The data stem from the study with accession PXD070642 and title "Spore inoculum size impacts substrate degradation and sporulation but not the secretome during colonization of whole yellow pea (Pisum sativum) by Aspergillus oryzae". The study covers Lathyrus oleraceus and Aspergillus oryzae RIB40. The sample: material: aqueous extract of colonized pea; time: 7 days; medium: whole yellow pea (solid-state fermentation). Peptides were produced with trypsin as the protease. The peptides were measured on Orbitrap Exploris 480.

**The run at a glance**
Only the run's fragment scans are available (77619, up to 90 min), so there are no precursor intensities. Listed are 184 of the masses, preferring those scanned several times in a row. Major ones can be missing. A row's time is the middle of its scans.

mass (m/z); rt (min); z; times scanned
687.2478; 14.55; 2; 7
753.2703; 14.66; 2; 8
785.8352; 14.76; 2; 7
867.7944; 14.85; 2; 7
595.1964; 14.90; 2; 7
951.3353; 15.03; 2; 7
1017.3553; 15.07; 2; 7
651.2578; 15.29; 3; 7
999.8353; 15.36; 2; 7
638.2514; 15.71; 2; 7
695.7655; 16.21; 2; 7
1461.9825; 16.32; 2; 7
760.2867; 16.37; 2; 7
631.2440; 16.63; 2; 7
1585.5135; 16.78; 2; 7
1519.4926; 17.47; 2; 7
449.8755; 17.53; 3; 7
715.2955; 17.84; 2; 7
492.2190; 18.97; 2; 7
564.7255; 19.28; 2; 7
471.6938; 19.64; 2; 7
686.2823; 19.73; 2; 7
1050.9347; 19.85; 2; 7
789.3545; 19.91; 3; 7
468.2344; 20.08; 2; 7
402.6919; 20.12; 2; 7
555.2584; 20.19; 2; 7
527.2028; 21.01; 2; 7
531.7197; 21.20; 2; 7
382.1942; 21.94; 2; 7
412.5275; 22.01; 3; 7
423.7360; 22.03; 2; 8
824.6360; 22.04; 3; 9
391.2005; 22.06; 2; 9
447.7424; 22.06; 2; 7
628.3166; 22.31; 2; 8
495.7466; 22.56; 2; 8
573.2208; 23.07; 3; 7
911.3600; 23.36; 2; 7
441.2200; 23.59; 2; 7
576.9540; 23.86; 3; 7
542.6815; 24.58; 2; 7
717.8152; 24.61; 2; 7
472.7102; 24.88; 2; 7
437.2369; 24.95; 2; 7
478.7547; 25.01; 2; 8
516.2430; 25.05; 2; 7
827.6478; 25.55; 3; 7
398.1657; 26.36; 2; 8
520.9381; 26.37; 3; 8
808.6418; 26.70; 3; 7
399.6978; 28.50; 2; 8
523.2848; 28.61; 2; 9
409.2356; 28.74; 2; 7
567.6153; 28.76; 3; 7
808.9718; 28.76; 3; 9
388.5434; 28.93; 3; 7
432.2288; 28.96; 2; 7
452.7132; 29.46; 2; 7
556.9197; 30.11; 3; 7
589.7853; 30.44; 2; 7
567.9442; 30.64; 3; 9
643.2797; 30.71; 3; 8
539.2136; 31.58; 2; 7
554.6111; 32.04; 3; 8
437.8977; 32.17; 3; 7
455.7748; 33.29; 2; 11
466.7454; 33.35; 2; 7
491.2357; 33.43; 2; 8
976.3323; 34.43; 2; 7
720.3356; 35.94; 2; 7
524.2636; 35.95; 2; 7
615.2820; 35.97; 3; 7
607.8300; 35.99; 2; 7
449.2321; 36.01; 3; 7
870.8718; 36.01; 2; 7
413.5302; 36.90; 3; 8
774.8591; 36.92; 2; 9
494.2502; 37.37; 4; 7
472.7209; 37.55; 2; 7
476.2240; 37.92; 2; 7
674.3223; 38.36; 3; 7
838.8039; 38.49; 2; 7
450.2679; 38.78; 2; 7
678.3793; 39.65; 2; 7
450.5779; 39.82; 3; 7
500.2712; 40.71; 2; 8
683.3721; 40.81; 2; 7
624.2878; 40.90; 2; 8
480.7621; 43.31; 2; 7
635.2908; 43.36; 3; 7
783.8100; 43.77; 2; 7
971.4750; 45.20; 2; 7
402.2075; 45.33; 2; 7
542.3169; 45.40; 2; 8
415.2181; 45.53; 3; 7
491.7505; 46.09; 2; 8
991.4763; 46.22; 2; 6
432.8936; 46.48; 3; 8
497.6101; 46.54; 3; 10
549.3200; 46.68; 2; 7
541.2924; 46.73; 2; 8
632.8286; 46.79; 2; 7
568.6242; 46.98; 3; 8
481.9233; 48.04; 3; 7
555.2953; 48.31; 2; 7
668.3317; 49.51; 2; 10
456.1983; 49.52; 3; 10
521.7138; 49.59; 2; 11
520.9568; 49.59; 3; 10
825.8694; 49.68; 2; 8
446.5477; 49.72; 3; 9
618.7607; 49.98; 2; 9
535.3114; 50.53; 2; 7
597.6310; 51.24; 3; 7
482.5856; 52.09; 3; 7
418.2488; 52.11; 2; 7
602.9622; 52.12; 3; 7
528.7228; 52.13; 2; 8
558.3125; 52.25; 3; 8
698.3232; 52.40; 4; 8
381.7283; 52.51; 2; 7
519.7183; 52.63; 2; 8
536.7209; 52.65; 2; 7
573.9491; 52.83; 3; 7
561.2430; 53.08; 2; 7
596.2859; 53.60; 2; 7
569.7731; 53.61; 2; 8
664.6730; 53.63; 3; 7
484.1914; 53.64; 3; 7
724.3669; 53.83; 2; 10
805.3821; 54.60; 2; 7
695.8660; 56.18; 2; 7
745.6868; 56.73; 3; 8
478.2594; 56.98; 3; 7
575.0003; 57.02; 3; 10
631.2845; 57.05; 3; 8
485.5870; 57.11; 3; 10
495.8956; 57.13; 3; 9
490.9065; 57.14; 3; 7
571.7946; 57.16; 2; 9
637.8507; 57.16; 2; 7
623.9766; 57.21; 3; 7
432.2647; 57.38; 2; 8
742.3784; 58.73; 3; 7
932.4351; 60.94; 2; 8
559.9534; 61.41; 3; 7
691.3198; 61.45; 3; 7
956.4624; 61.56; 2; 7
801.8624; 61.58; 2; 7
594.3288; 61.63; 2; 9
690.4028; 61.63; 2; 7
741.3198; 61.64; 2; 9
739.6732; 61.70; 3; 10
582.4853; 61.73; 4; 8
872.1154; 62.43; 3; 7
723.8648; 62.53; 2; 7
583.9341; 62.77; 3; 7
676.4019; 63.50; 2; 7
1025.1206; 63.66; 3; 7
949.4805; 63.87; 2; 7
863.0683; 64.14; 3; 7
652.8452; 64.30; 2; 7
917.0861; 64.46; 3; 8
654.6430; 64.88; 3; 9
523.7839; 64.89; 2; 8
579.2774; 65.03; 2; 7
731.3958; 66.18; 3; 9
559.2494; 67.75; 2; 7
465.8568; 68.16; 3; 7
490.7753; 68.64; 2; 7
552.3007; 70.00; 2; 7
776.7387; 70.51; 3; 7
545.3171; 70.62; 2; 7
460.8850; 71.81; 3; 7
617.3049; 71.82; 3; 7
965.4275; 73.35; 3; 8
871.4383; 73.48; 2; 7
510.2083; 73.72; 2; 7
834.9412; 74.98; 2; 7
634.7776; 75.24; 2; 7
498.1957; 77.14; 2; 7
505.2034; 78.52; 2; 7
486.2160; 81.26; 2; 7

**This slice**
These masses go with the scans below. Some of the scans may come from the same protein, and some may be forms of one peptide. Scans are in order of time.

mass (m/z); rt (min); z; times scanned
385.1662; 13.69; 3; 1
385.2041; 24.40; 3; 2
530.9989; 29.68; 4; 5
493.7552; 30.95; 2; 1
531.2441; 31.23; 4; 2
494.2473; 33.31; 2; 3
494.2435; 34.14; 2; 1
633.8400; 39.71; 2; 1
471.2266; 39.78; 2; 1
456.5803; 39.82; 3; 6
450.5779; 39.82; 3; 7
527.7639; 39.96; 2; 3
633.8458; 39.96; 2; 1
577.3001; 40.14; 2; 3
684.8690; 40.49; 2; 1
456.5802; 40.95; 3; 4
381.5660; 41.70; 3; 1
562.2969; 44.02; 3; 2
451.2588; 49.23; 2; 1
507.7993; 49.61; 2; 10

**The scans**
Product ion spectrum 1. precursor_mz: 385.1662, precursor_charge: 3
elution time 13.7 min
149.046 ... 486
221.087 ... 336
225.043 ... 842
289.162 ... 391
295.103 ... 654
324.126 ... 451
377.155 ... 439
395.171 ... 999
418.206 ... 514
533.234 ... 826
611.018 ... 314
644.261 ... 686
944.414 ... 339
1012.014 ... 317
Top hit: EHGAPEDENR (confidence 99%)
Protein: Superoxide dismutase [Cu-Zn] (sodC, Q877B5)
Peaks accounted for: 289.162 = y2 +NR, 418.206 = y3 +E, 533.234 = y4 +D, 324.126 = b3 +EHG, 395.171 = b4 +A, 644.261 = y5-H2O, 377.155 = b4-H2O

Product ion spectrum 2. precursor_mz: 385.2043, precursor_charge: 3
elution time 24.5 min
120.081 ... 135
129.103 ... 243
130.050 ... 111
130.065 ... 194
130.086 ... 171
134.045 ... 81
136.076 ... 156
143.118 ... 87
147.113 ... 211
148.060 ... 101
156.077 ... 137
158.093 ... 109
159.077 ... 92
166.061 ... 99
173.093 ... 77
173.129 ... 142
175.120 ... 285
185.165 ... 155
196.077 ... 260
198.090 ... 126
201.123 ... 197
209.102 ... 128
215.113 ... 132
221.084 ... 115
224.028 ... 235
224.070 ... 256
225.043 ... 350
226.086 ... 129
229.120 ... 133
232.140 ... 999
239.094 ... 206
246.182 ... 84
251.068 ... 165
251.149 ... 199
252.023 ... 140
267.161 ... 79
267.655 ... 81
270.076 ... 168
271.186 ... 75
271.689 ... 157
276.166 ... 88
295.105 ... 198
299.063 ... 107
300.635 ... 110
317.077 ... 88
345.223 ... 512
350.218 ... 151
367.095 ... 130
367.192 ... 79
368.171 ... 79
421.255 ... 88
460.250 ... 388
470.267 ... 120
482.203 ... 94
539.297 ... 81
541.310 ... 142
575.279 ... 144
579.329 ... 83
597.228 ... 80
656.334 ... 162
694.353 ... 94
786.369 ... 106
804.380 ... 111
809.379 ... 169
Top hit: VIHAGTDDLGR (confidence 99%)
Protein: Superoxide dismutase [Cu-Zn] (sodC, Q877B5)
Peaks accounted for: 175.120 = y1 +R, 232.140 = y2 +G, 345.223 = y3 +L, 460.250 = y4 +D, 575.279 = y5 +D, 804.380 = y8 +AGT, 350.218 = b3 +VIH, 421.255 = b4 +A, 579.329 = b6 +GT, 694.353 = b7 +D, 809.379 = b8 +D, 158.093 = y1-NH3, 215.113 = y2-NH3, 786.369 = y8-H2O, 185.165 = a2

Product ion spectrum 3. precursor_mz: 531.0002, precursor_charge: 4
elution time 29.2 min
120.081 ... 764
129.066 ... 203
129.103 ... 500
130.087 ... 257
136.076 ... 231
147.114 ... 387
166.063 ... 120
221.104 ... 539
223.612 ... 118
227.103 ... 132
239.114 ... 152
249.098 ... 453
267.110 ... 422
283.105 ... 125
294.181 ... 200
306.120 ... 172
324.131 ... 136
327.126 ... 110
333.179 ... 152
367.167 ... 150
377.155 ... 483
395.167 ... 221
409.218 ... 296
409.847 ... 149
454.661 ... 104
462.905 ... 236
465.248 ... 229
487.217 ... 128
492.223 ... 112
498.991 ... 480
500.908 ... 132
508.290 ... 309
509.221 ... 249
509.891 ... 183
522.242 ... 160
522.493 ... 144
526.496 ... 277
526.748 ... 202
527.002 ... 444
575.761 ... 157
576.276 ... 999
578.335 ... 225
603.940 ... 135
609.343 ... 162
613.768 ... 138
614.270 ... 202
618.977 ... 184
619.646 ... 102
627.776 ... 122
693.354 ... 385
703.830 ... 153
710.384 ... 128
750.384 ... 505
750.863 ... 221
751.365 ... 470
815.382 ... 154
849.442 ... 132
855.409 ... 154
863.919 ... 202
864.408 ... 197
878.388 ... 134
Top hit: EHGAPEDENRHVGDLGNFK (confidence 99%)
Protein: Superoxide dismutase [Cu-Zn] (sodC, Q877B5)
Peaks accounted for: 147.114 = y1 +K, 294.181 = y2 +F, 465.248 = y4 +GN, 578.335 = y5 +L, 693.354 = y6 +D, 750.384 = y7 +G, 849.442 = y8 +V, 750.863 = y13^2, 500.908 = y13^3, 815.382 = y14^2 +E, 863.919 = y15^2 +P, 576.276 = y15^3, 267.110 = b2 +EH, 324.131 = b3 +G, 395.167 = b4 +A, 492.223 = b5 +P, 129.103 = y1-H2O, 130.087 = y1-NH3, 855.409 = y15-NH3^2, 249.098 = b2-H2O, 306.120 = b3-H2O, 377.155 = b4-H2O, 627.776 = b11-H2O^2, 239.114 = a2, 526.496 = prec-H2O^4, 526.748 = prec-NH3^4, 129.066 = GA internal, 227.103 = PE internal, 120.081 = imm. F, 527.002 = prec-NH3^4 M+1

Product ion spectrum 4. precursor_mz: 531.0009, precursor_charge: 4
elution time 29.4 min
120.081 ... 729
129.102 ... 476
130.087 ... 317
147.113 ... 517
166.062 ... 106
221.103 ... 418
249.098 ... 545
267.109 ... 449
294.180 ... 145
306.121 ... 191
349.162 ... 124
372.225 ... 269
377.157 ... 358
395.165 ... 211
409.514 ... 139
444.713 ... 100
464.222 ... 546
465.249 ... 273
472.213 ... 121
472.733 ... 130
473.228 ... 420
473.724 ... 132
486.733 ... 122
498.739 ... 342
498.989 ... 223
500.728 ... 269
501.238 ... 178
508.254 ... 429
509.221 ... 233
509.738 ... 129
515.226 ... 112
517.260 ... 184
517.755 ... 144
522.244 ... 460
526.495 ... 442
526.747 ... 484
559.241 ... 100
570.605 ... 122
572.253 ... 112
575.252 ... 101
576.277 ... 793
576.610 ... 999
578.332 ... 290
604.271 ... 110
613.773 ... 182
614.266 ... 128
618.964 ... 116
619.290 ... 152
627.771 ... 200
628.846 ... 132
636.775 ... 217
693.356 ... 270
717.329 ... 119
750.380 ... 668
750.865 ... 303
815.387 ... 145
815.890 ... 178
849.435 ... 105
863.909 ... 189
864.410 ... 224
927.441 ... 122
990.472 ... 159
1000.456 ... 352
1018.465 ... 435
Same precursor as scan 3 and at about the same time. Recurring here: that scan's y5, y6, y7, y8, y13^2, y14^2, y15^2 and y15^3.
Top hit: EHGAPEDENRHVGDLGNFK (confidence 99%)
Protein: Superoxide dismutase [Cu-Zn] (sodC, Q877B5)
Peaks accounted for: 147.113 = y1 +K, 294.180 = y2 +F, 465.249 = y4 +GN, 578.332 = y5 +L, 693.356 = y6 +D, 750.380 = y7 +G, 849.435 = y8 +V, 750.865 = y13^2, 815.387 = y14^2 +E, 863.909 = y15^2 +P, 576.277 = y15^3, 618.964 = y17^3 +GA, 498.739 = y18^4 +H, 267.109 = b2 +EH, 395.165 = b4 +GA, 636.775 = b11^2, 515.226 = b14^3 +VGD, 129.102 = y1-H2O, 130.087 = y1-NH3, 249.098 = b2-H2O, 306.121 = b3-H2O, 377.157 = b4-H2O, 559.241 = b10-H2O^2, 627.771 = b11-H2O^2, 526.495 = prec-H2O^4, 526.747 = prec-NH3^4, 120.081 = imm. F, 498.989 = y18^4 M+1, 576.610 = y15^3 M+1, 815.890 = y14^2 M+1, 864.410 = y15^2 M+1

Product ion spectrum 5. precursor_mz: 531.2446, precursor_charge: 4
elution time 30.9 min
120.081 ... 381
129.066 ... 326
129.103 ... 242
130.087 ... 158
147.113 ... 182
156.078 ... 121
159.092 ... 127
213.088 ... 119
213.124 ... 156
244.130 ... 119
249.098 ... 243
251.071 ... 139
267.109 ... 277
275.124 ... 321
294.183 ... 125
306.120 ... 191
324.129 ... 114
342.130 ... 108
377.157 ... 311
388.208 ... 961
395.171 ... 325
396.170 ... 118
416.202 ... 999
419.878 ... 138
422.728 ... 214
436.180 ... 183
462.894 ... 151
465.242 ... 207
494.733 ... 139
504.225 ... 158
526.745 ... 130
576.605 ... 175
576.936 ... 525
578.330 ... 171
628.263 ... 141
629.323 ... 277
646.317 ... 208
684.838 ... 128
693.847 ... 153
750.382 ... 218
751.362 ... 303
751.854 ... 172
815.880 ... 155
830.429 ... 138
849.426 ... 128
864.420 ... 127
Against scan 4, this peptide measures about 0.97 Da heavier. Shared peaks include scan 4's b2, b4, y1, y2, y4, y5 and y7. Moved by the same mass, divided by the ion's charge: that scan's y13^2 to 751.362, y14^2 to 815.880, y15^3 to 576.605.
Top hit: EHGAPEDEN(+0.98)RHVGDLGNFK (confidence 95%)
Protein: Superoxide dismutase [Cu-Zn] (sodC, Q877B5)
Peaks accounted for: 147.113 = y1 +K, 294.183 = y2 +F, 465.242 = y4 +GN, 578.330 = y5 +L, 750.382 = y7 +GD, 629.323 = y11^2, 419.878 = y11^3, 693.847 = y12^2 +E, 462.894 = y12^3, 751.362 = y13^2 +D, 815.880 = y14^2 +E, 864.420 = y15^2 +P, 576.605 = y15^3, 267.109 = b2 +EH, 324.129 = b3 +G, 395.171 = b4 +A, 129.103 = y1-H2O, 130.087 = y1-NH3, 684.838 = y12-H2O^2, 249.098 = b2-H2O, 306.120 = b3-H2O, 377.157 = b4-H2O, 628.263 = b11-H2O^2, 526.745 = prec-H2O^4, 129.066 = GA internal, 342.130 = PED internal, 120.081 = imm. F

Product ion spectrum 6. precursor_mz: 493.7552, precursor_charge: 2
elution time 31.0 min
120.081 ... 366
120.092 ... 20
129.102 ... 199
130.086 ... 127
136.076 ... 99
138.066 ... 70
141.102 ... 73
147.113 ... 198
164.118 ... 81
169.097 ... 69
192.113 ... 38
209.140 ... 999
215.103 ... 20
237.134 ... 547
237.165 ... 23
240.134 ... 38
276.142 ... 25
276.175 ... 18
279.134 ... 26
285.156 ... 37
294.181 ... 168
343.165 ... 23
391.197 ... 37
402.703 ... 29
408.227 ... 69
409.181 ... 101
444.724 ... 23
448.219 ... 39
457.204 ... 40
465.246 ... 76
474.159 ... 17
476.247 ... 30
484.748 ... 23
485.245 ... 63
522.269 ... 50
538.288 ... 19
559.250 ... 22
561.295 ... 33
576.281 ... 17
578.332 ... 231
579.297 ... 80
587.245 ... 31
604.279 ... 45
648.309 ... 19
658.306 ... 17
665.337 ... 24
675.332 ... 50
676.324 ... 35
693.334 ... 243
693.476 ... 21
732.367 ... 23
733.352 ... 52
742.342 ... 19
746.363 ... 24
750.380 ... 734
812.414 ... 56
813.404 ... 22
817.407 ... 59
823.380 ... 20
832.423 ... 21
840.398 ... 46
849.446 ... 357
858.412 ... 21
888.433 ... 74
Compared with scan 3, the neutral mass is about 1134.48 Da lighter. The peaks in common include scan 3's y1, y2, y4, y5, y7 and y8.
Top hit: HVGDLGNFK (confidence 99%)
Protein: Superoxide dismutase [Cu-Zn] (sodC, Q877B5)
Peaks accounted for: 147.113 = y1 +K, 294.181 = y2 +F, 408.227 = y3 +N, 465.246 = y4 +G, 578.332 = y5 +L, 750.380 = y7 +GD, 849.446 = y8 +V, 237.134 = b2 +HV, 409.181 = b4 +GD, 522.269 = b5 +L, 579.297 = b6 +G, 693.334 = b7 +N, 840.398 = b8 +F, 129.102 = y1-H2O, 130.086 = y1-NH3, 391.197 = y3-NH3, 448.219 = y4-NH3, 561.295 = y5-NH3, 676.324 = y6-NH3, 732.367 = y7-H2O, 733.352 = y7-NH3, 832.423 = y8-NH3, 276.142 = b3-H2O, 675.332 = b7-H2O, 823.380 = b8-NH3, 209.140 = a2, 665.337 = a7, 484.748 = prec-H2O^2, 485.245 = prec-NH3^2, 285.156 = LGN internal, 120.081 = imm. F

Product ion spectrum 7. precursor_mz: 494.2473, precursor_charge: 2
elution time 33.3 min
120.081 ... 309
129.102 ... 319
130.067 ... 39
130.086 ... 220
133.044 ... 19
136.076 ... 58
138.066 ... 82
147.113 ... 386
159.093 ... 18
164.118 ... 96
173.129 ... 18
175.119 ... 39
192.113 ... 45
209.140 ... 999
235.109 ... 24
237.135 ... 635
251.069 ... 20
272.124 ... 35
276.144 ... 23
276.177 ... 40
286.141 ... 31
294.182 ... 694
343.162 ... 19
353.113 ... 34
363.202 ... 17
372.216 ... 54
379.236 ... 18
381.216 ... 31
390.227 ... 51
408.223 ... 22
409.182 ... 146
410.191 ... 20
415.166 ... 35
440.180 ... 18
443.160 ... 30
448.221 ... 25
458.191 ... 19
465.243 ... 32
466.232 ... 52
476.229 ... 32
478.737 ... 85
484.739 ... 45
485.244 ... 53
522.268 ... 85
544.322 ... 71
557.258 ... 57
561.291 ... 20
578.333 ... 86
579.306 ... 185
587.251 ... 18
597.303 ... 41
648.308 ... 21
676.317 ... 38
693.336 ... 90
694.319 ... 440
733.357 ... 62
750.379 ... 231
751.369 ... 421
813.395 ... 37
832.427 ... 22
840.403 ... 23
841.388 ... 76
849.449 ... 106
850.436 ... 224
Relative to scan 6, the neutral mass is about 0.98 Da heavier. The peaks in common include that scan's b2, b4, b5, y1 and y2. Moved by the same mass: that scan's b7 to 694.319, b8 to 841.388, y4 to 466.232, y5 to 579.306, y7 to 751.369.
Top hit: HVGDLGN(+0.98)FK (confidence 99%)
Protein: Superoxide dismutase [Cu-Zn] (sodC, Q877B5)
Peaks accounted for: 147.113 = y1 +K, 294.182 = y2 +F, 466.232 = y4 +GN(+0.98), 579.306 = y5 +L, 751.369 = y7 +GD, 850.436 = y8 +V, 237.135 = b2 +HV, 409.182 = b4 +GD, 522.268 = b5 +L, 694.319 = b7 +GN(+0.98), 841.388 = b8 +F, 129.102 = y1-H2O, 130.086 = y1-NH3, 448.221 = y4-H2O, 733.357 = y7-H2O, 832.427 = y8-H2O, 276.144 = b3-H2O, 676.317 = b7-H2O, 209.140 = a2, 813.395 = a8, 485.244 = prec-H2O^2, 272.124 = VGD internal, 286.141 = GDL internal, 343.162 = GDLG internal, 120.081 = imm. F

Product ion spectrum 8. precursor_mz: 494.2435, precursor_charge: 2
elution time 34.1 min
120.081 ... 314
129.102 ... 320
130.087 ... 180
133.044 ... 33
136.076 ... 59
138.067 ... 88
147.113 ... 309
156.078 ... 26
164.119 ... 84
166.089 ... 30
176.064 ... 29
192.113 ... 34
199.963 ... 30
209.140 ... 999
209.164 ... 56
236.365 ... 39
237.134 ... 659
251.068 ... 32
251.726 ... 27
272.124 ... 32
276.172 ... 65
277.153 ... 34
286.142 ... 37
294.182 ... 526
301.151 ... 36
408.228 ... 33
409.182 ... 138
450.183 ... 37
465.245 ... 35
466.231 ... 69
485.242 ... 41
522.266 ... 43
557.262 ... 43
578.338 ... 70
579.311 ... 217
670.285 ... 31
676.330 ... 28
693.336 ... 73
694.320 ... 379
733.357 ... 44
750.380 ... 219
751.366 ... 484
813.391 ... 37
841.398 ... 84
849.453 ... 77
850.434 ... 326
The same precursor as scan 7. Shared peaks include scan 7's b7, b8, y1, y2, y4, y5, y7 and y8.
Top hit: HVGDLGN(+0.98)FK (confidence 90%)
Protein: Superoxide dismutase [Cu-Zn] (sodC, Q877B5)
Peaks accounted for: 147.113 = y1 +K, 294.182 = y2 +F, 466.231 = y4 +GN(+0.98), 579.311 = y5 +L, 751.366 = y7 +GD, 850.434 = y8 +V, 237.134 = b2 +HV, 409.182 = b4 +GD, 522.266 = b5 +L, 694.320 = b7 +GN(+0.98), 841.398 = b8 +F, 129.102 = y1-H2O, 130.087 = y1-NH3, 276.172 = y2-H2O, 277.153 = y2-NH3, 676.330 = y6-H2O, 733.357 = y7-H2O, 209.140 = a2, 813.391 = a8, 485.242 = prec-H2O^2, 272.124 = VGD internal, 286.142 = GDL internal, 120.081 = imm. F

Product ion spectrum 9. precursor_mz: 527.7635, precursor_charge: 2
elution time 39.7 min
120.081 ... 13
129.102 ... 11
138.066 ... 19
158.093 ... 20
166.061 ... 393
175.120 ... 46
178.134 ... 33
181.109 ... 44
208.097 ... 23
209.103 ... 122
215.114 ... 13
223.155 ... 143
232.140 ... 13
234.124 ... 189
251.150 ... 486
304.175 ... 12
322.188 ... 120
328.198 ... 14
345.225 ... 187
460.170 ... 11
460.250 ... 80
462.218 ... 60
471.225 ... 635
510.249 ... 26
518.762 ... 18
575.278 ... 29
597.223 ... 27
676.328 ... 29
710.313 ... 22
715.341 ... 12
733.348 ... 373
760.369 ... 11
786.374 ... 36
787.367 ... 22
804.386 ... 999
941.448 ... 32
Compared with scan 2, this peptide measures about 99.08 Da lighter. The peaks in common include scan 2's y1, y2, y3, y4, y5 and y8. Moved by the same mass: scan 2's b8 to 710.313 (b7 here).
Top hit: IHAGTDDLGR (confidence 99%)
Protein: Superoxide dismutase [Cu-Zn] (sodC, Q877B5)
Peaks accounted for: 175.120 = y1 +R, 232.140 = y2 +G, 345.225 = y3 +L, 460.250 = y4 +D, 575.278 = y5 +D, 676.328 = y6 +T, 733.348 = y7 +G, 804.386 = y8 +A, 941.448 = y9 +H, 471.225 = y9^2, 251.150 = b2 +IH, 322.188 = b3 +A, 710.313 = b7, 158.093 = y1-NH3, 215.114 = y2-NH3, 328.198 = y3-NH3, 715.341 = y7-H2O, 786.374 = y8-H2O, 787.367 = y8-NH3, 462.218 = y9-H2O^2, 304.175 = b3-H2O, 223.155 = a2, 518.762 = prec-H2O^2, 181.109 = HA-CO internal, 209.103 = HA internal

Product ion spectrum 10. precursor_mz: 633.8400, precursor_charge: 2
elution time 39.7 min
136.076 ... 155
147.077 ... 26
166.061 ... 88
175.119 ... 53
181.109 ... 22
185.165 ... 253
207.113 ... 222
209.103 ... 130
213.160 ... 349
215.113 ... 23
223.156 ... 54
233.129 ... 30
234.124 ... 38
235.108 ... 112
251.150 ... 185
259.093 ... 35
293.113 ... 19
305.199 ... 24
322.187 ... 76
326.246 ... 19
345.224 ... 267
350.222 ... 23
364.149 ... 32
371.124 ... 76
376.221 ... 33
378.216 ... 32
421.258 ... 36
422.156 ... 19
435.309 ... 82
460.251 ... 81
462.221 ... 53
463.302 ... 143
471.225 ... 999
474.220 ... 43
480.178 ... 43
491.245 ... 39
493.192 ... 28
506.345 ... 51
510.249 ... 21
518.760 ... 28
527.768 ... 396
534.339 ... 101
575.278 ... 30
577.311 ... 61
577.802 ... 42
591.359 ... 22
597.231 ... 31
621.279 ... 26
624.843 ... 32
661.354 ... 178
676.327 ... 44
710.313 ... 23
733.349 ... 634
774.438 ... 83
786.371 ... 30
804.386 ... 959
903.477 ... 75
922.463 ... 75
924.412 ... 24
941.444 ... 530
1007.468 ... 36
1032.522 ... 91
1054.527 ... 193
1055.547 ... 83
Compared with scan 2, the neutral mass is about 113.07 Da heavier. The peaks in common include scan 2's y1, y3, y4, y5 and y8. Moved by the same mass: scan 2's b3 to 463.302 (b4 here), b4 to 534.339 (b5 here), b8 to 922.463 (b9 here).
Top hit: LVIHAGTDDLGR (confidence 99%)
Protein: Superoxide dismutase [Cu-Zn] (sodC, Q877B5)
Peaks accounted for: 175.119 = y1 +R, 345.224 = y3 +LG, 460.251 = y4 +D, 575.278 = y5 +D, 676.327 = y6 +T, 733.349 = y7 +G, 804.386 = y8 +A, 941.444 = y9 +H, 471.225 = y9^2, 1054.527 = y10 +I, 527.768 = y10^2, 213.160 = b2 +LV, 326.246 = b3 +I, 463.302 = b4 +H, 534.339 = b5 +A, 591.359 = b6 +G, 922.463 = b9 +TDD, 215.113 = y2-NH3, 786.371 = y8-H2O, 924.412 = y9-NH3, 462.221 = y9-H2O^2, 518.760 = y10-H2O^2, 185.165 = a2, 435.309 = a4, 506.345 = a5, 624.843 = prec-H2O^2, 181.109 = HA-CO internal, 209.103 = HA internal, 223.156 = IH-CO internal, 251.150 = IH internal, 322.187 = IHA internal, 421.258 = VIHA internal

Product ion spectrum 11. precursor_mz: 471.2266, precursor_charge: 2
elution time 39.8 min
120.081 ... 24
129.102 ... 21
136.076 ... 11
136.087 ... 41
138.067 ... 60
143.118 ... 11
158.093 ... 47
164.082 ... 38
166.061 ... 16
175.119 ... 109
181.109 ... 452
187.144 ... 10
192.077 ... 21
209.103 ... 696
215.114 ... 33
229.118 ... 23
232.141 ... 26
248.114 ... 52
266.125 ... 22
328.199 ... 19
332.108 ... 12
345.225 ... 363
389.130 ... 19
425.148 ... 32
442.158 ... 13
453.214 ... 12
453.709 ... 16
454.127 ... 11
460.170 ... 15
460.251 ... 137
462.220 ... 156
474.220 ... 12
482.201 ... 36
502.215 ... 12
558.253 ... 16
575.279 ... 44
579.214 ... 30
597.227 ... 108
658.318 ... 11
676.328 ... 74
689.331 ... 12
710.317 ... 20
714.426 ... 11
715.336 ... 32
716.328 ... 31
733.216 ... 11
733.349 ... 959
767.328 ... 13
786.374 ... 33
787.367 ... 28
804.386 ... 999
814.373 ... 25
Compared with scan 9, the neutral mass is about 113.07 Da lighter. The peaks in common include scan 9's y1, y2, y3, y4, y5, y6, y7 and y8. Shifted by that mass: that scan's b7 to 597.227 (b6 here).
Top hit: HAGTDDLGR (confidence 99%)
Protein: Superoxide dismutase [Cu-Zn] (sodC, Q877B5)
Peaks accounted for: 175.119 = y1 +R, 232.141 = y2 +G, 345.225 = y3 +L, 460.251 = y4 +D, 575.279 = y5 +D, 676.328 = y6 +T, 733.349 = y7 +G, 804.386 = y8 +A, 209.103 = b2 +HA, 266.125 = b3 +G, 482.201 = b5 +TD, 597.227 = b6 +D, 710.317 = b7 +L, 767.328 = b8 +G, 158.093 = y1-NH3, 215.114 = y2-NH3, 328.199 = y3-NH3, 558.253 = y5-NH3, 658.318 = y6-H2O, 715.336 = y7-H2O, 716.328 = y7-NH3, 786.374 = y8-H2O, 787.367 = y8-NH3, 248.114 = b3-H2O, 579.214 = b6-H2O, 181.109 = a2, 462.220 = prec-H2O^2, 229.118 = DL internal, 332.108 = TDD internal, 389.130 = GTDD internal

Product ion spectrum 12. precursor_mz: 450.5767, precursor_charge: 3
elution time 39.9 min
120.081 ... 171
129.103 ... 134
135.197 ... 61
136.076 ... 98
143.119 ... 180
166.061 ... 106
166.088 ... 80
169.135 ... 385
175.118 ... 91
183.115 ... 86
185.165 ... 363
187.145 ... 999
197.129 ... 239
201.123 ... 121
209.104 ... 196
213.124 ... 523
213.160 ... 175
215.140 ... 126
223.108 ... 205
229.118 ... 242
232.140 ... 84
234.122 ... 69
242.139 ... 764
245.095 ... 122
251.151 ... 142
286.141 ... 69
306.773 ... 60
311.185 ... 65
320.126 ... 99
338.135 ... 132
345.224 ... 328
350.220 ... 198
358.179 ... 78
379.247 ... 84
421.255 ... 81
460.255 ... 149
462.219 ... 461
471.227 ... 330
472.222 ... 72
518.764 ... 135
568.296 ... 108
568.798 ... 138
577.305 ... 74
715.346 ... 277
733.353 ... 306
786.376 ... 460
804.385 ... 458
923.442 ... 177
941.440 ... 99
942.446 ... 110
Top hit: unassigned

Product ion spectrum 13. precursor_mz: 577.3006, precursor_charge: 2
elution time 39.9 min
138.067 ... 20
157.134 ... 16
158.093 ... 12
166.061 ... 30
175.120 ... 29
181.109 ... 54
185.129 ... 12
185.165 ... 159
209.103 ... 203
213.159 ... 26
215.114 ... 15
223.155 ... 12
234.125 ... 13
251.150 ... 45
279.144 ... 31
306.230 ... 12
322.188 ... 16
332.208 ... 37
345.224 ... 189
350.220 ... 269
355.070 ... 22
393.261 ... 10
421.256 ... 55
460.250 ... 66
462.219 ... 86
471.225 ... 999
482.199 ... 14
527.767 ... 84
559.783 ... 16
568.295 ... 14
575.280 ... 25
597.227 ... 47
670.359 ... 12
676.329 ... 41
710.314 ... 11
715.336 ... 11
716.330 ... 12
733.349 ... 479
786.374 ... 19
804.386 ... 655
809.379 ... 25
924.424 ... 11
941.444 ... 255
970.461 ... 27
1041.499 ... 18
The same neutral mass as scan 2, at another charge, but 15 min later. Shared peaks include scan 2's b3, b4, b8, y1, y3, y4, y5 and y8.
Top hit: VIHAGTDDLGR (confidence 99%)
Protein: Superoxide dismutase [Cu-Zn] (sodC, Q877B5)
Peaks accounted for: 175.120 = y1 +R, 345.224 = y3 +LG, 460.250 = y4 +D, 575.280 = y5 +D, 676.329 = y6 +T, 733.349 = y7 +G, 804.386 = y8 +A, 941.444 = y9 +H, 471.225 = y9^2, 527.767 = y10^2 +I, 213.159 = b2 +VI, 350.220 = b3 +H, 421.256 = b4 +A, 809.379 = b8, 158.093 = y1-NH3, 215.114 = y2-NH3, 715.336 = y7-H2O, 716.330 = y7-NH3, 786.374 = y8-H2O, 924.424 = y9-NH3, 462.219 = y9-H2O^2, 332.208 = b3-H2O, 185.165 = a2, 393.261 = a4, 568.295 = prec-H2O^2, 181.109 = HA-CO internal, 209.103 = HA internal, 223.155 = IH-CO internal, 251.150 = IH internal, 322.188 = IHA internal

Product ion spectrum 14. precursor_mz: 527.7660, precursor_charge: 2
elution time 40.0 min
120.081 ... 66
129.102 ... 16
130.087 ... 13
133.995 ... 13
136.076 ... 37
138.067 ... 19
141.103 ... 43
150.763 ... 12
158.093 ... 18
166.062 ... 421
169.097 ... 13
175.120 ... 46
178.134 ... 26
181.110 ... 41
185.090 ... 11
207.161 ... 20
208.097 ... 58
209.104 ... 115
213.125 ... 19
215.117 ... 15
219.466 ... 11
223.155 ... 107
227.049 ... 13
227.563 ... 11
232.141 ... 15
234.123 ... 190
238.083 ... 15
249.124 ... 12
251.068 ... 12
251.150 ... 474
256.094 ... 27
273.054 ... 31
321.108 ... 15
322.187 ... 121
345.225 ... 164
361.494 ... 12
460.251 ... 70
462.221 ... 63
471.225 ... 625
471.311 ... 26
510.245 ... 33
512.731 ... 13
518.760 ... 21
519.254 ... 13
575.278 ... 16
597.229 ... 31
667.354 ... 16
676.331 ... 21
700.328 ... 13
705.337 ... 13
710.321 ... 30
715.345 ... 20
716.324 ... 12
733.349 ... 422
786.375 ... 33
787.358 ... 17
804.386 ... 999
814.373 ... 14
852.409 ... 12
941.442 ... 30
The same precursor as scan 9 and at about the same time. The peaks in common include scan 9's y3, y4, y5, y6, y7, y8, y9 and y9^2.
Top hit: IHAGTDDLGR (confidence 99%)
Protein: Superoxide dismutase [Cu-Zn] (sodC, Q877B5)
Peaks accounted for: 175.120 = y1 +R, 232.141 = y2 +G, 345.225 = y3 +L, 460.251 = y4 +D, 575.278 = y5 +D, 676.331 = y6 +T, 733.349 = y7 +G, 804.386 = y8 +A, 941.442 = y9 +H, 471.225 = y9^2, 251.150 = b2 +IH, 322.187 = b3 +A, 158.093 = y1-NH3, 215.117 = y2-NH3, 715.345 = y7-H2O, 716.324 = y7-NH3, 786.375 = y8-H2O, 787.358 = y8-NH3, 462.221 = y9-H2O^2, 223.155 = a2, 518.760 = prec-H2O^2, 519.254 = prec-NH3^2, 181.110 = HA-CO internal, 209.104 = HA internal

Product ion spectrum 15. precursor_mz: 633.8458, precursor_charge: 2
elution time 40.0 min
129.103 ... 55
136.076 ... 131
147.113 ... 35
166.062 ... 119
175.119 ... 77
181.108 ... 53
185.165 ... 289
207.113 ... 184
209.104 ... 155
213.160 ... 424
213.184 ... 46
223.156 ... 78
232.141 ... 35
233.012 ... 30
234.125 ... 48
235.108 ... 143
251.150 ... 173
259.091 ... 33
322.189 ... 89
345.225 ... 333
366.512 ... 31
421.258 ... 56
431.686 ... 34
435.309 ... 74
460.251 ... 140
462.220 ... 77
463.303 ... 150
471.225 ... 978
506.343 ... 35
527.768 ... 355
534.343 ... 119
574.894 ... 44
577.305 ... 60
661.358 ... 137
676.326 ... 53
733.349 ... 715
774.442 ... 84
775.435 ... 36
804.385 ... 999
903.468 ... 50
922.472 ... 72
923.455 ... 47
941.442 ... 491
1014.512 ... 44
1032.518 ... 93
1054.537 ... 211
The same precursor as scan 10 and at about the same time. Shared peaks include scan 10's y4, y6, y7, y8, y9, y9^2, y10 and y10^2.
Top hit: LVIHAGTDDLGR (confidence 99%)
Protein: Superoxide dismutase [Cu-Zn] (sodC, Q877B5)
Peaks accounted for: 175.119 = y1 +R, 232.141 = y2 +G, 345.225 = y3 +L, 460.251 = y4 +D, 676.326 = y6 +TD, 733.349 = y7 +G, 804.385 = y8 +A, 941.442 = y9 +H, 471.225 = y9^2, 1054.537 = y10 +I, 527.768 = y10^2, 577.305 = y11^2 +V, 213.160 = b2 +LV, 463.303 = b4 +IH, 534.343 = b5 +A, 922.472 = b9, 462.220 = y9-H2O^2, 185.165 = a2, 435.309 = a4, 506.343 = a5, 181.108 = HA-CO internal, 209.104 = HA internal, 223.156 = IH-CO internal, 251.150 = IH internal, 322.189 = IHA internal, 421.258 = VIHA internal

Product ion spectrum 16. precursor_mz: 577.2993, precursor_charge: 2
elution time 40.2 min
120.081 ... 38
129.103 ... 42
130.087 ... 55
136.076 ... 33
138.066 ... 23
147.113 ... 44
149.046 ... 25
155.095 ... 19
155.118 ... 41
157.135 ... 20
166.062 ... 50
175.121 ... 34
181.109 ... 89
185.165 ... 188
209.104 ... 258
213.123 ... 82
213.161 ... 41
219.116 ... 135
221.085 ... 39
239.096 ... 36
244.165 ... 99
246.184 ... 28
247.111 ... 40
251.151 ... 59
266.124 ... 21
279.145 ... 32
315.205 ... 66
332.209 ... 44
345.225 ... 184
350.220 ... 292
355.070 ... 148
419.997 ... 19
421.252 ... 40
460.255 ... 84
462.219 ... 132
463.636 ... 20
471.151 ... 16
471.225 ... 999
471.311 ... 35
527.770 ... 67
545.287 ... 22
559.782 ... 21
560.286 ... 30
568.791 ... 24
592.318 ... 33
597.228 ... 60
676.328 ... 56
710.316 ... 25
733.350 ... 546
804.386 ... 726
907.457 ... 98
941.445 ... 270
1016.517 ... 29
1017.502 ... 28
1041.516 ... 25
The same precursor as scan 13 and at about the same time. The peaks in common include that scan's y3, y4, y6, y7, y8, y9, y9^2 and y10^2.
Top hit: VIHAGTDDLGR (confidence 99%)
Protein: Superoxide dismutase [Cu-Zn] (sodC, Q877B5)
Peaks accounted for: 175.121 = y1 +R, 345.225 = y3 +LG, 460.255 = y4 +D, 676.328 = y6 +TD, 733.350 = y7 +G, 804.386 = y8 +A, 941.445 = y9 +H, 471.225 = y9^2, 527.770 = y10^2 +I, 213.161 = b2 +VI, 350.220 = b3 +H, 421.252 = b4 +A, 462.219 = y9-H2O^2, 332.209 = b3-H2O, 185.165 = a2, 568.791 = prec-NH3^2, 181.109 = HA-CO internal, 209.104 = HA internal, 251.151 = IH internal, 266.124 = HAG internal

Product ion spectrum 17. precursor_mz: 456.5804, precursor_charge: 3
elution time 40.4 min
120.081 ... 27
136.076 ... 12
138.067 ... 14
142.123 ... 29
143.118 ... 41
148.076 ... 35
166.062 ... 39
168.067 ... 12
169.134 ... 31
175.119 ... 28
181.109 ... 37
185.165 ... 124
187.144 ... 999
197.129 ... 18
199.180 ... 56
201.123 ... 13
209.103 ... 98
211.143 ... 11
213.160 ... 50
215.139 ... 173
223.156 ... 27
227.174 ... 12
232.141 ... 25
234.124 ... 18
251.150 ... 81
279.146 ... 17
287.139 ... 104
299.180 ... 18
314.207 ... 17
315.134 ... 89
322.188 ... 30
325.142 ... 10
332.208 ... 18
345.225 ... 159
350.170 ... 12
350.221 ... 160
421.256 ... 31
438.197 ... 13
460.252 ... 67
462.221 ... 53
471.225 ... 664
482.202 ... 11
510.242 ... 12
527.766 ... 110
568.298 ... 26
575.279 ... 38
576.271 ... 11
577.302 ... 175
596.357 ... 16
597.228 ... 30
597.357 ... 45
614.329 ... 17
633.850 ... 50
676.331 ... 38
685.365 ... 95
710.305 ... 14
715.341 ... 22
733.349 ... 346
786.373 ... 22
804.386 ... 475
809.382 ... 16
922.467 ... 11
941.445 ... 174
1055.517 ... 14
Relative to scan 15, the neutral mass is about 101.04 Da heavier. The peaks in common include that scan's y4, y6, y7, y8, y9, y9^2, y10^2 and y11^2. Moved by the same mass: that scan's b2 to 314.207 (b3 here).
Top hit: TLVIHAGTDDLGR (confidence 99%)
Protein: Superoxide dismutase [Cu-Zn] (sodC, Q877B5)
Peaks accounted for: 175.119 = y1 +R, 232.141 = y2 +G, 345.225 = y3 +L, 460.252 = y4 +D, 575.279 = y5 +D, 676.331 = y6 +T, 733.349 = y7 +G, 804.386 = y8 +A, 941.445 = y9 +H, 471.225 = y9^2, 527.766 = y10^2 +I, 577.302 = y11^2 +V, 633.850 = y12^2 +L, 215.139 = b2 +TL, 314.207 = b3 +V, 715.341 = y7-H2O, 786.373 = y8-H2O, 462.221 = y9-H2O^2, 568.298 = y11-H2O^2, 197.129 = b2-H2O, 187.144 = a2, 181.109 = HA-CO internal, 185.165 = LV-CO internal, 209.103 = HA internal, 213.160 = LV internal, 223.156 = IH-CO internal, 251.150 = IH internal, 322.188 = IHA internal, 350.221 = VIH internal, 421.256 = VIHA internal

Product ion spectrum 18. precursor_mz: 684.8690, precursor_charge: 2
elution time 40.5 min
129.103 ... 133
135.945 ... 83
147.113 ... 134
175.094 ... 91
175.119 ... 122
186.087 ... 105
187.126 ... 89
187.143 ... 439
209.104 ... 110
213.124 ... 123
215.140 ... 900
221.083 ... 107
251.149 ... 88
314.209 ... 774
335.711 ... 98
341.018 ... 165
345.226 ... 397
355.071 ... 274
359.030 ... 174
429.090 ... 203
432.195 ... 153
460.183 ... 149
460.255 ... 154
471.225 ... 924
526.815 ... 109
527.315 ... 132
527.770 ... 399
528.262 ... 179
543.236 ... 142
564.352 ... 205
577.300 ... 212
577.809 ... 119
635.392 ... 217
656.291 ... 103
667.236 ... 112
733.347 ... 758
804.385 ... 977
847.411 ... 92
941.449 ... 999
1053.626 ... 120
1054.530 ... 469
Top hit: TLVIHAGTDDLGR isolated at M+1 (confidence 99%)
Protein: Superoxide dismutase [Cu-Zn] (sodC, Q877B5)
Peaks accounted for: 175.119 = y1 +R, 345.226 = y3 +LG, 460.255 = y4 +D, 733.347 = y7 +GTD, 804.385 = y8 +A, 941.449 = y9 +H, 471.225 = y9^2, 1054.530 = y10 +I, 527.770 = y10^2, 577.300 = y11^2 +V, 215.140 = b2 +TL, 314.209 = b3 +V, 564.352 = b5 +IH, 635.392 = b6 +A, 187.143 = a2, 209.104 = HA internal, 251.149 = IH internal

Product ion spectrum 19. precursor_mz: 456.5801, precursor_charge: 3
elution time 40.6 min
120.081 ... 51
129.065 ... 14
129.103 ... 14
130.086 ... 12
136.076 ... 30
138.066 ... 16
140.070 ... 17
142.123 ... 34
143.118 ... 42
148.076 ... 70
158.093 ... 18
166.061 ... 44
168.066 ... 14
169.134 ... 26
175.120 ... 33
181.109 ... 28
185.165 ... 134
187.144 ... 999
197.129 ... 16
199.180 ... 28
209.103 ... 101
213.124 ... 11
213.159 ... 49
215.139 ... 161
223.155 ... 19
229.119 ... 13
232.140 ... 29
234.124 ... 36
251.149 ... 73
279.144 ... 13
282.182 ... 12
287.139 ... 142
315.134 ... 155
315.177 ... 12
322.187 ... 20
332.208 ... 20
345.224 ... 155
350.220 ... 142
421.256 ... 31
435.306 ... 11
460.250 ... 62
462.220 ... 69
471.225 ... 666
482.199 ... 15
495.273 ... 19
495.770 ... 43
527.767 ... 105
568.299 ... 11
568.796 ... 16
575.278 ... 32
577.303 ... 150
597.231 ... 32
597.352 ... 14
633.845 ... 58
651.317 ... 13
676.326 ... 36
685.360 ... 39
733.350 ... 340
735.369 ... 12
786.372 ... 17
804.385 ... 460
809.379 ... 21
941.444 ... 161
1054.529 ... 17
The same precursor as scan 17 and at about the same time. The peaks in common include scan 17's y6, y7, y8, y9, y9^2, y10^2, y11^2 and y12^2.
Top hit: TLVIHAGTDDLGR (confidence 99%)
Protein: Superoxide dismutase [Cu-Zn] (sodC, Q877B5)
Peaks accounted for: 175.120 = y1 +R, 232.140 = y2 +G, 345.224 = y3 +L, 460.250 = y4 +D, 575.278 = y5 +D, 676.326 = y6 +T, 733.350 = y7 +G, 804.385 = y8 +A, 941.444 = y9 +H, 471.225 = y9^2, 1054.529 = y10 +I, 527.767 = y10^2, 577.303 = y11^2 +V, 633.845 = y12^2 +L, 215.139 = b2 +TL, 568.796 = b11^2, 158.093 = y1-NH3, 786.372 = y8-H2O, 462.220 = y9-H2O^2, 568.299 = y11-H2O^2, 197.129 = b2-H2O, 187.144 = a2, 129.065 = AG internal, 181.109 = HA-CO internal, 185.165 = LV-CO internal, 209.103 = HA internal, 213.159 = LV internal, 223.155 = IH-CO internal, 229.119 = DL internal, 251.149 = IH internal, 322.187 = IHA internal, 350.220 = VIH internal, 421.256 = VIHA internal

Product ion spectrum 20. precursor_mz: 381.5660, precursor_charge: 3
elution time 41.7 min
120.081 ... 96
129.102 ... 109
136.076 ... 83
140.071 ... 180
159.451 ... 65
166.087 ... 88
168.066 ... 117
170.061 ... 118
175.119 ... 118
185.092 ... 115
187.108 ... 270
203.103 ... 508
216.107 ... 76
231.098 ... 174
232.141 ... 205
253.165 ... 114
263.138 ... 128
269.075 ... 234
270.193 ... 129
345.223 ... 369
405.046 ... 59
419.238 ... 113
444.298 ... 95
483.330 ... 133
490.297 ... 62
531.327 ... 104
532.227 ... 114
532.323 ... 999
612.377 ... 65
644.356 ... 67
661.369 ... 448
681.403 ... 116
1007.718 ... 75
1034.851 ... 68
Top hit: KLIGAESVLGR (confidence 99%)
Protein: Superoxide dismutase [Cu-Zn] (sodC, Q877B5)
Peaks accounted for: 175.119 = y1 +R, 232.141 = y2 +G, 345.223 = y3 +L, 444.298 = y4 +V, 531.327 = y5 +S, 483.330 = b5, 612.377 = b6 +E

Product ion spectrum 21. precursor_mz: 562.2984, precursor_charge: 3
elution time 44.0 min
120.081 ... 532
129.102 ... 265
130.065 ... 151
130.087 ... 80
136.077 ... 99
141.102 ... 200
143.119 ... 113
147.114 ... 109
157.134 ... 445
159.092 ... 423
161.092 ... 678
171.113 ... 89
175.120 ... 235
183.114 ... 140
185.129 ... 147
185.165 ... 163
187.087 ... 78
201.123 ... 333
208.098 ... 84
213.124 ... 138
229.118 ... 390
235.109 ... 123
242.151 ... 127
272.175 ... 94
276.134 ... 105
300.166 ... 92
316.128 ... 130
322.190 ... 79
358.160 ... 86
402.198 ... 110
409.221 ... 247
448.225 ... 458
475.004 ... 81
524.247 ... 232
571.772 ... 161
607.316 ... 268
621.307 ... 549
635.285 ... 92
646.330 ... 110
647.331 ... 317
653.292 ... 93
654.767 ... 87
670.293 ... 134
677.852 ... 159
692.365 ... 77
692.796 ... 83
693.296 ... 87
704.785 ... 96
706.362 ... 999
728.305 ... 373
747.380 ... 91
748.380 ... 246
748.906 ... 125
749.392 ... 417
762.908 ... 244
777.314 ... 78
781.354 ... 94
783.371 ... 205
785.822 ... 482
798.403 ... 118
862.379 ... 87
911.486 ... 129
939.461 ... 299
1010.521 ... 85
Top hit: KTGN(+0.98)AGARPAC(+57.02)GVIGIAA (confidence 85%)
Protein: Superoxide dismutase [Cu-Zn] (sodC, Q877B5)
Peaks accounted for: 161.092 = y2 +AA, 402.198 = b4, 571.772 = b12^2, 621.307 = b13^2 +V, 677.852 = b14^2 +I, 706.362 = b15^2 +G, 762.908 = b16^2 +I, 213.124 = b2-NH3, 242.151 = GIA internal

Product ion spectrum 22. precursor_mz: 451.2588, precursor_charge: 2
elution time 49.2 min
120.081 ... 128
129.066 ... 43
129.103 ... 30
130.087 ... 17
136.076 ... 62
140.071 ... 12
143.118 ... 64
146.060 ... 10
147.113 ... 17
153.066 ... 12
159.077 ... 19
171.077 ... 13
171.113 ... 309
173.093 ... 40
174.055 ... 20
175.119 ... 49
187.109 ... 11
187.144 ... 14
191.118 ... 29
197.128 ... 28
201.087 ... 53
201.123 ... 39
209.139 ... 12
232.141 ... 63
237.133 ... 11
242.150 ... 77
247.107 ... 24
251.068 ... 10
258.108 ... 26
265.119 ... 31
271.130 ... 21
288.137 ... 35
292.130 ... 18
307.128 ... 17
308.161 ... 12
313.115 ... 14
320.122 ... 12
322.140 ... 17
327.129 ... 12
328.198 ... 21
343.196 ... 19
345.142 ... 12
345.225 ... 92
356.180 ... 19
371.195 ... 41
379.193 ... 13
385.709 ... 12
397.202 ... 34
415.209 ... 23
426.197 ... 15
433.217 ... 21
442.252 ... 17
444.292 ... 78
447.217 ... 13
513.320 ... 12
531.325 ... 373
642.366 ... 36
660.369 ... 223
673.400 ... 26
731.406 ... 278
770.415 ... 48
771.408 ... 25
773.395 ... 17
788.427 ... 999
Relative to scan 20, the neutral mass is about 241.17 Da lighter. Recurring here: scan 20's y1, y2, y3, y4 and y5. Shifted by that mass: scan 20's b5 to 242.150 (b3 here), b6 to 371.195 (b4 here).
Top hit: IGAESVLGR (confidence 99%)
Protein: Superoxide dismutase [Cu-Zn] (sodC, Q877B5)
Peaks accounted for: 175.119 = y1 +R, 232.141 = y2 +G, 345.225 = y3 +L, 444.292 = y4 +V, 531.325 = y5 +S, 660.369 = y6 +E, 731.406 = y7 +A, 788.427 = y8 +G, 171.113 = b2 +IG, 242.150 = b3 +A, 371.195 = b4 +E, 328.198 = y3-NH3, 513.320 = y5-H2O, 770.415 = y8-H2O, 385.709 = y8-H2O^2, 143.118 = a2, 343.196 = a4, 442.252 = prec-H2O^2, 129.066 = GA internal, 173.093 = AE-CO internal, 187.109 = SV internal, 201.087 = AE internal, 258.108 = GAE internal, 345.142 = GAES internal

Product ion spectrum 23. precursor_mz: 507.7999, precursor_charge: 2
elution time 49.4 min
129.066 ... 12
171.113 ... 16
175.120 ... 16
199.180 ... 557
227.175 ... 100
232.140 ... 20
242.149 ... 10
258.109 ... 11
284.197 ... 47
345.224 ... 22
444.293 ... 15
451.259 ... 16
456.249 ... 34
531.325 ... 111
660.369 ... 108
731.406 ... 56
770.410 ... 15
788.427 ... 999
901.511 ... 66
Relative to scan 22, this peptide measures about 113.08 Da heavier. Shared peaks include that scan's y1, y2, y3, y4, y5, y6, y7 and y8. Moved by the same mass: scan 22's b2 to 284.197 (b3 here).
Top hit: LIGAESVLGR (confidence 99%)
Protein: Superoxide dismutase [Cu-Zn] (sodC, Q877B5)
Peaks accounted for: 175.120 = y1 +R, 232.140 = y2 +G, 345.224 = y3 +L, 444.293 = y4 +V, 531.325 = y5 +S, 660.369 = y6 +E, 731.406 = y7 +A, 788.427 = y8 +G, 901.511 = y9 +I, 451.259 = y9^2, 227.175 = b2 +LI, 284.197 = b3 +G, 770.410 = y8-H2O, 199.180 = a2, 129.066 = GA internal, 171.113 = IG internal, 242.149 = IGA internal, 258.109 = GAE internal

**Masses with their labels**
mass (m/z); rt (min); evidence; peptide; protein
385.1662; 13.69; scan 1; EHGAPEDENR; sodC
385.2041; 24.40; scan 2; VIHAGTDDLGR; sodC
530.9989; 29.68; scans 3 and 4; EHGAPEDENRHVGDLGNFK; sodC
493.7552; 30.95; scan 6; HVGDLGNFK; sodC
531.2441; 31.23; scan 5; EHGAPEDEN(+0.98)RHVGDLGNFK; sodC
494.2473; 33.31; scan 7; HVGDLGN(+0.98)FK; sodC
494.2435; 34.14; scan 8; HVGDLGN(+0.98)FK; sodC
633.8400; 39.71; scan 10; LVIHAGTDDLGR; sodC
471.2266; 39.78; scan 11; HAGTDDLGR; sodC
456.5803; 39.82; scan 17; TLVIHAGTDDLGR; sodC
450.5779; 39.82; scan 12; unknown; -
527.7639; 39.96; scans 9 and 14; IHAGTDDLGR; sodC
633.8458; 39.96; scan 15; LVIHAGTDDLGR; sodC
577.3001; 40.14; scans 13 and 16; VIHAGTDDLGR; sodC
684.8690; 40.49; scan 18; TLVIHAGTDDLGR isolated at M+1; sodC
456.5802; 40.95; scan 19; TLVIHAGTDDLGR; sodC
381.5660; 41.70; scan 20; KLIGAESVLGR; sodC
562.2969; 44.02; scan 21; KTGN(+0.98)AGARPAC(+57.02)GVIGIAA; sodC
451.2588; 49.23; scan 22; IGAESVLGR; sodC
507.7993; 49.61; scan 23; LIGAESVLGR; sodC

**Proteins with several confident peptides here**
- Scans 1, 2, 3, 4, 5, 6, 7, 8, 9, 10, 11, 13, 14, 15, 16, 17, 18, 19, 20, 21, 22 and 23: 12 peptides of Superoxide dismutase [Cu-Zn] (sodC, Q877B5). These scans cover residues 71-89, 106-129 and 137-154 of its 154 residues.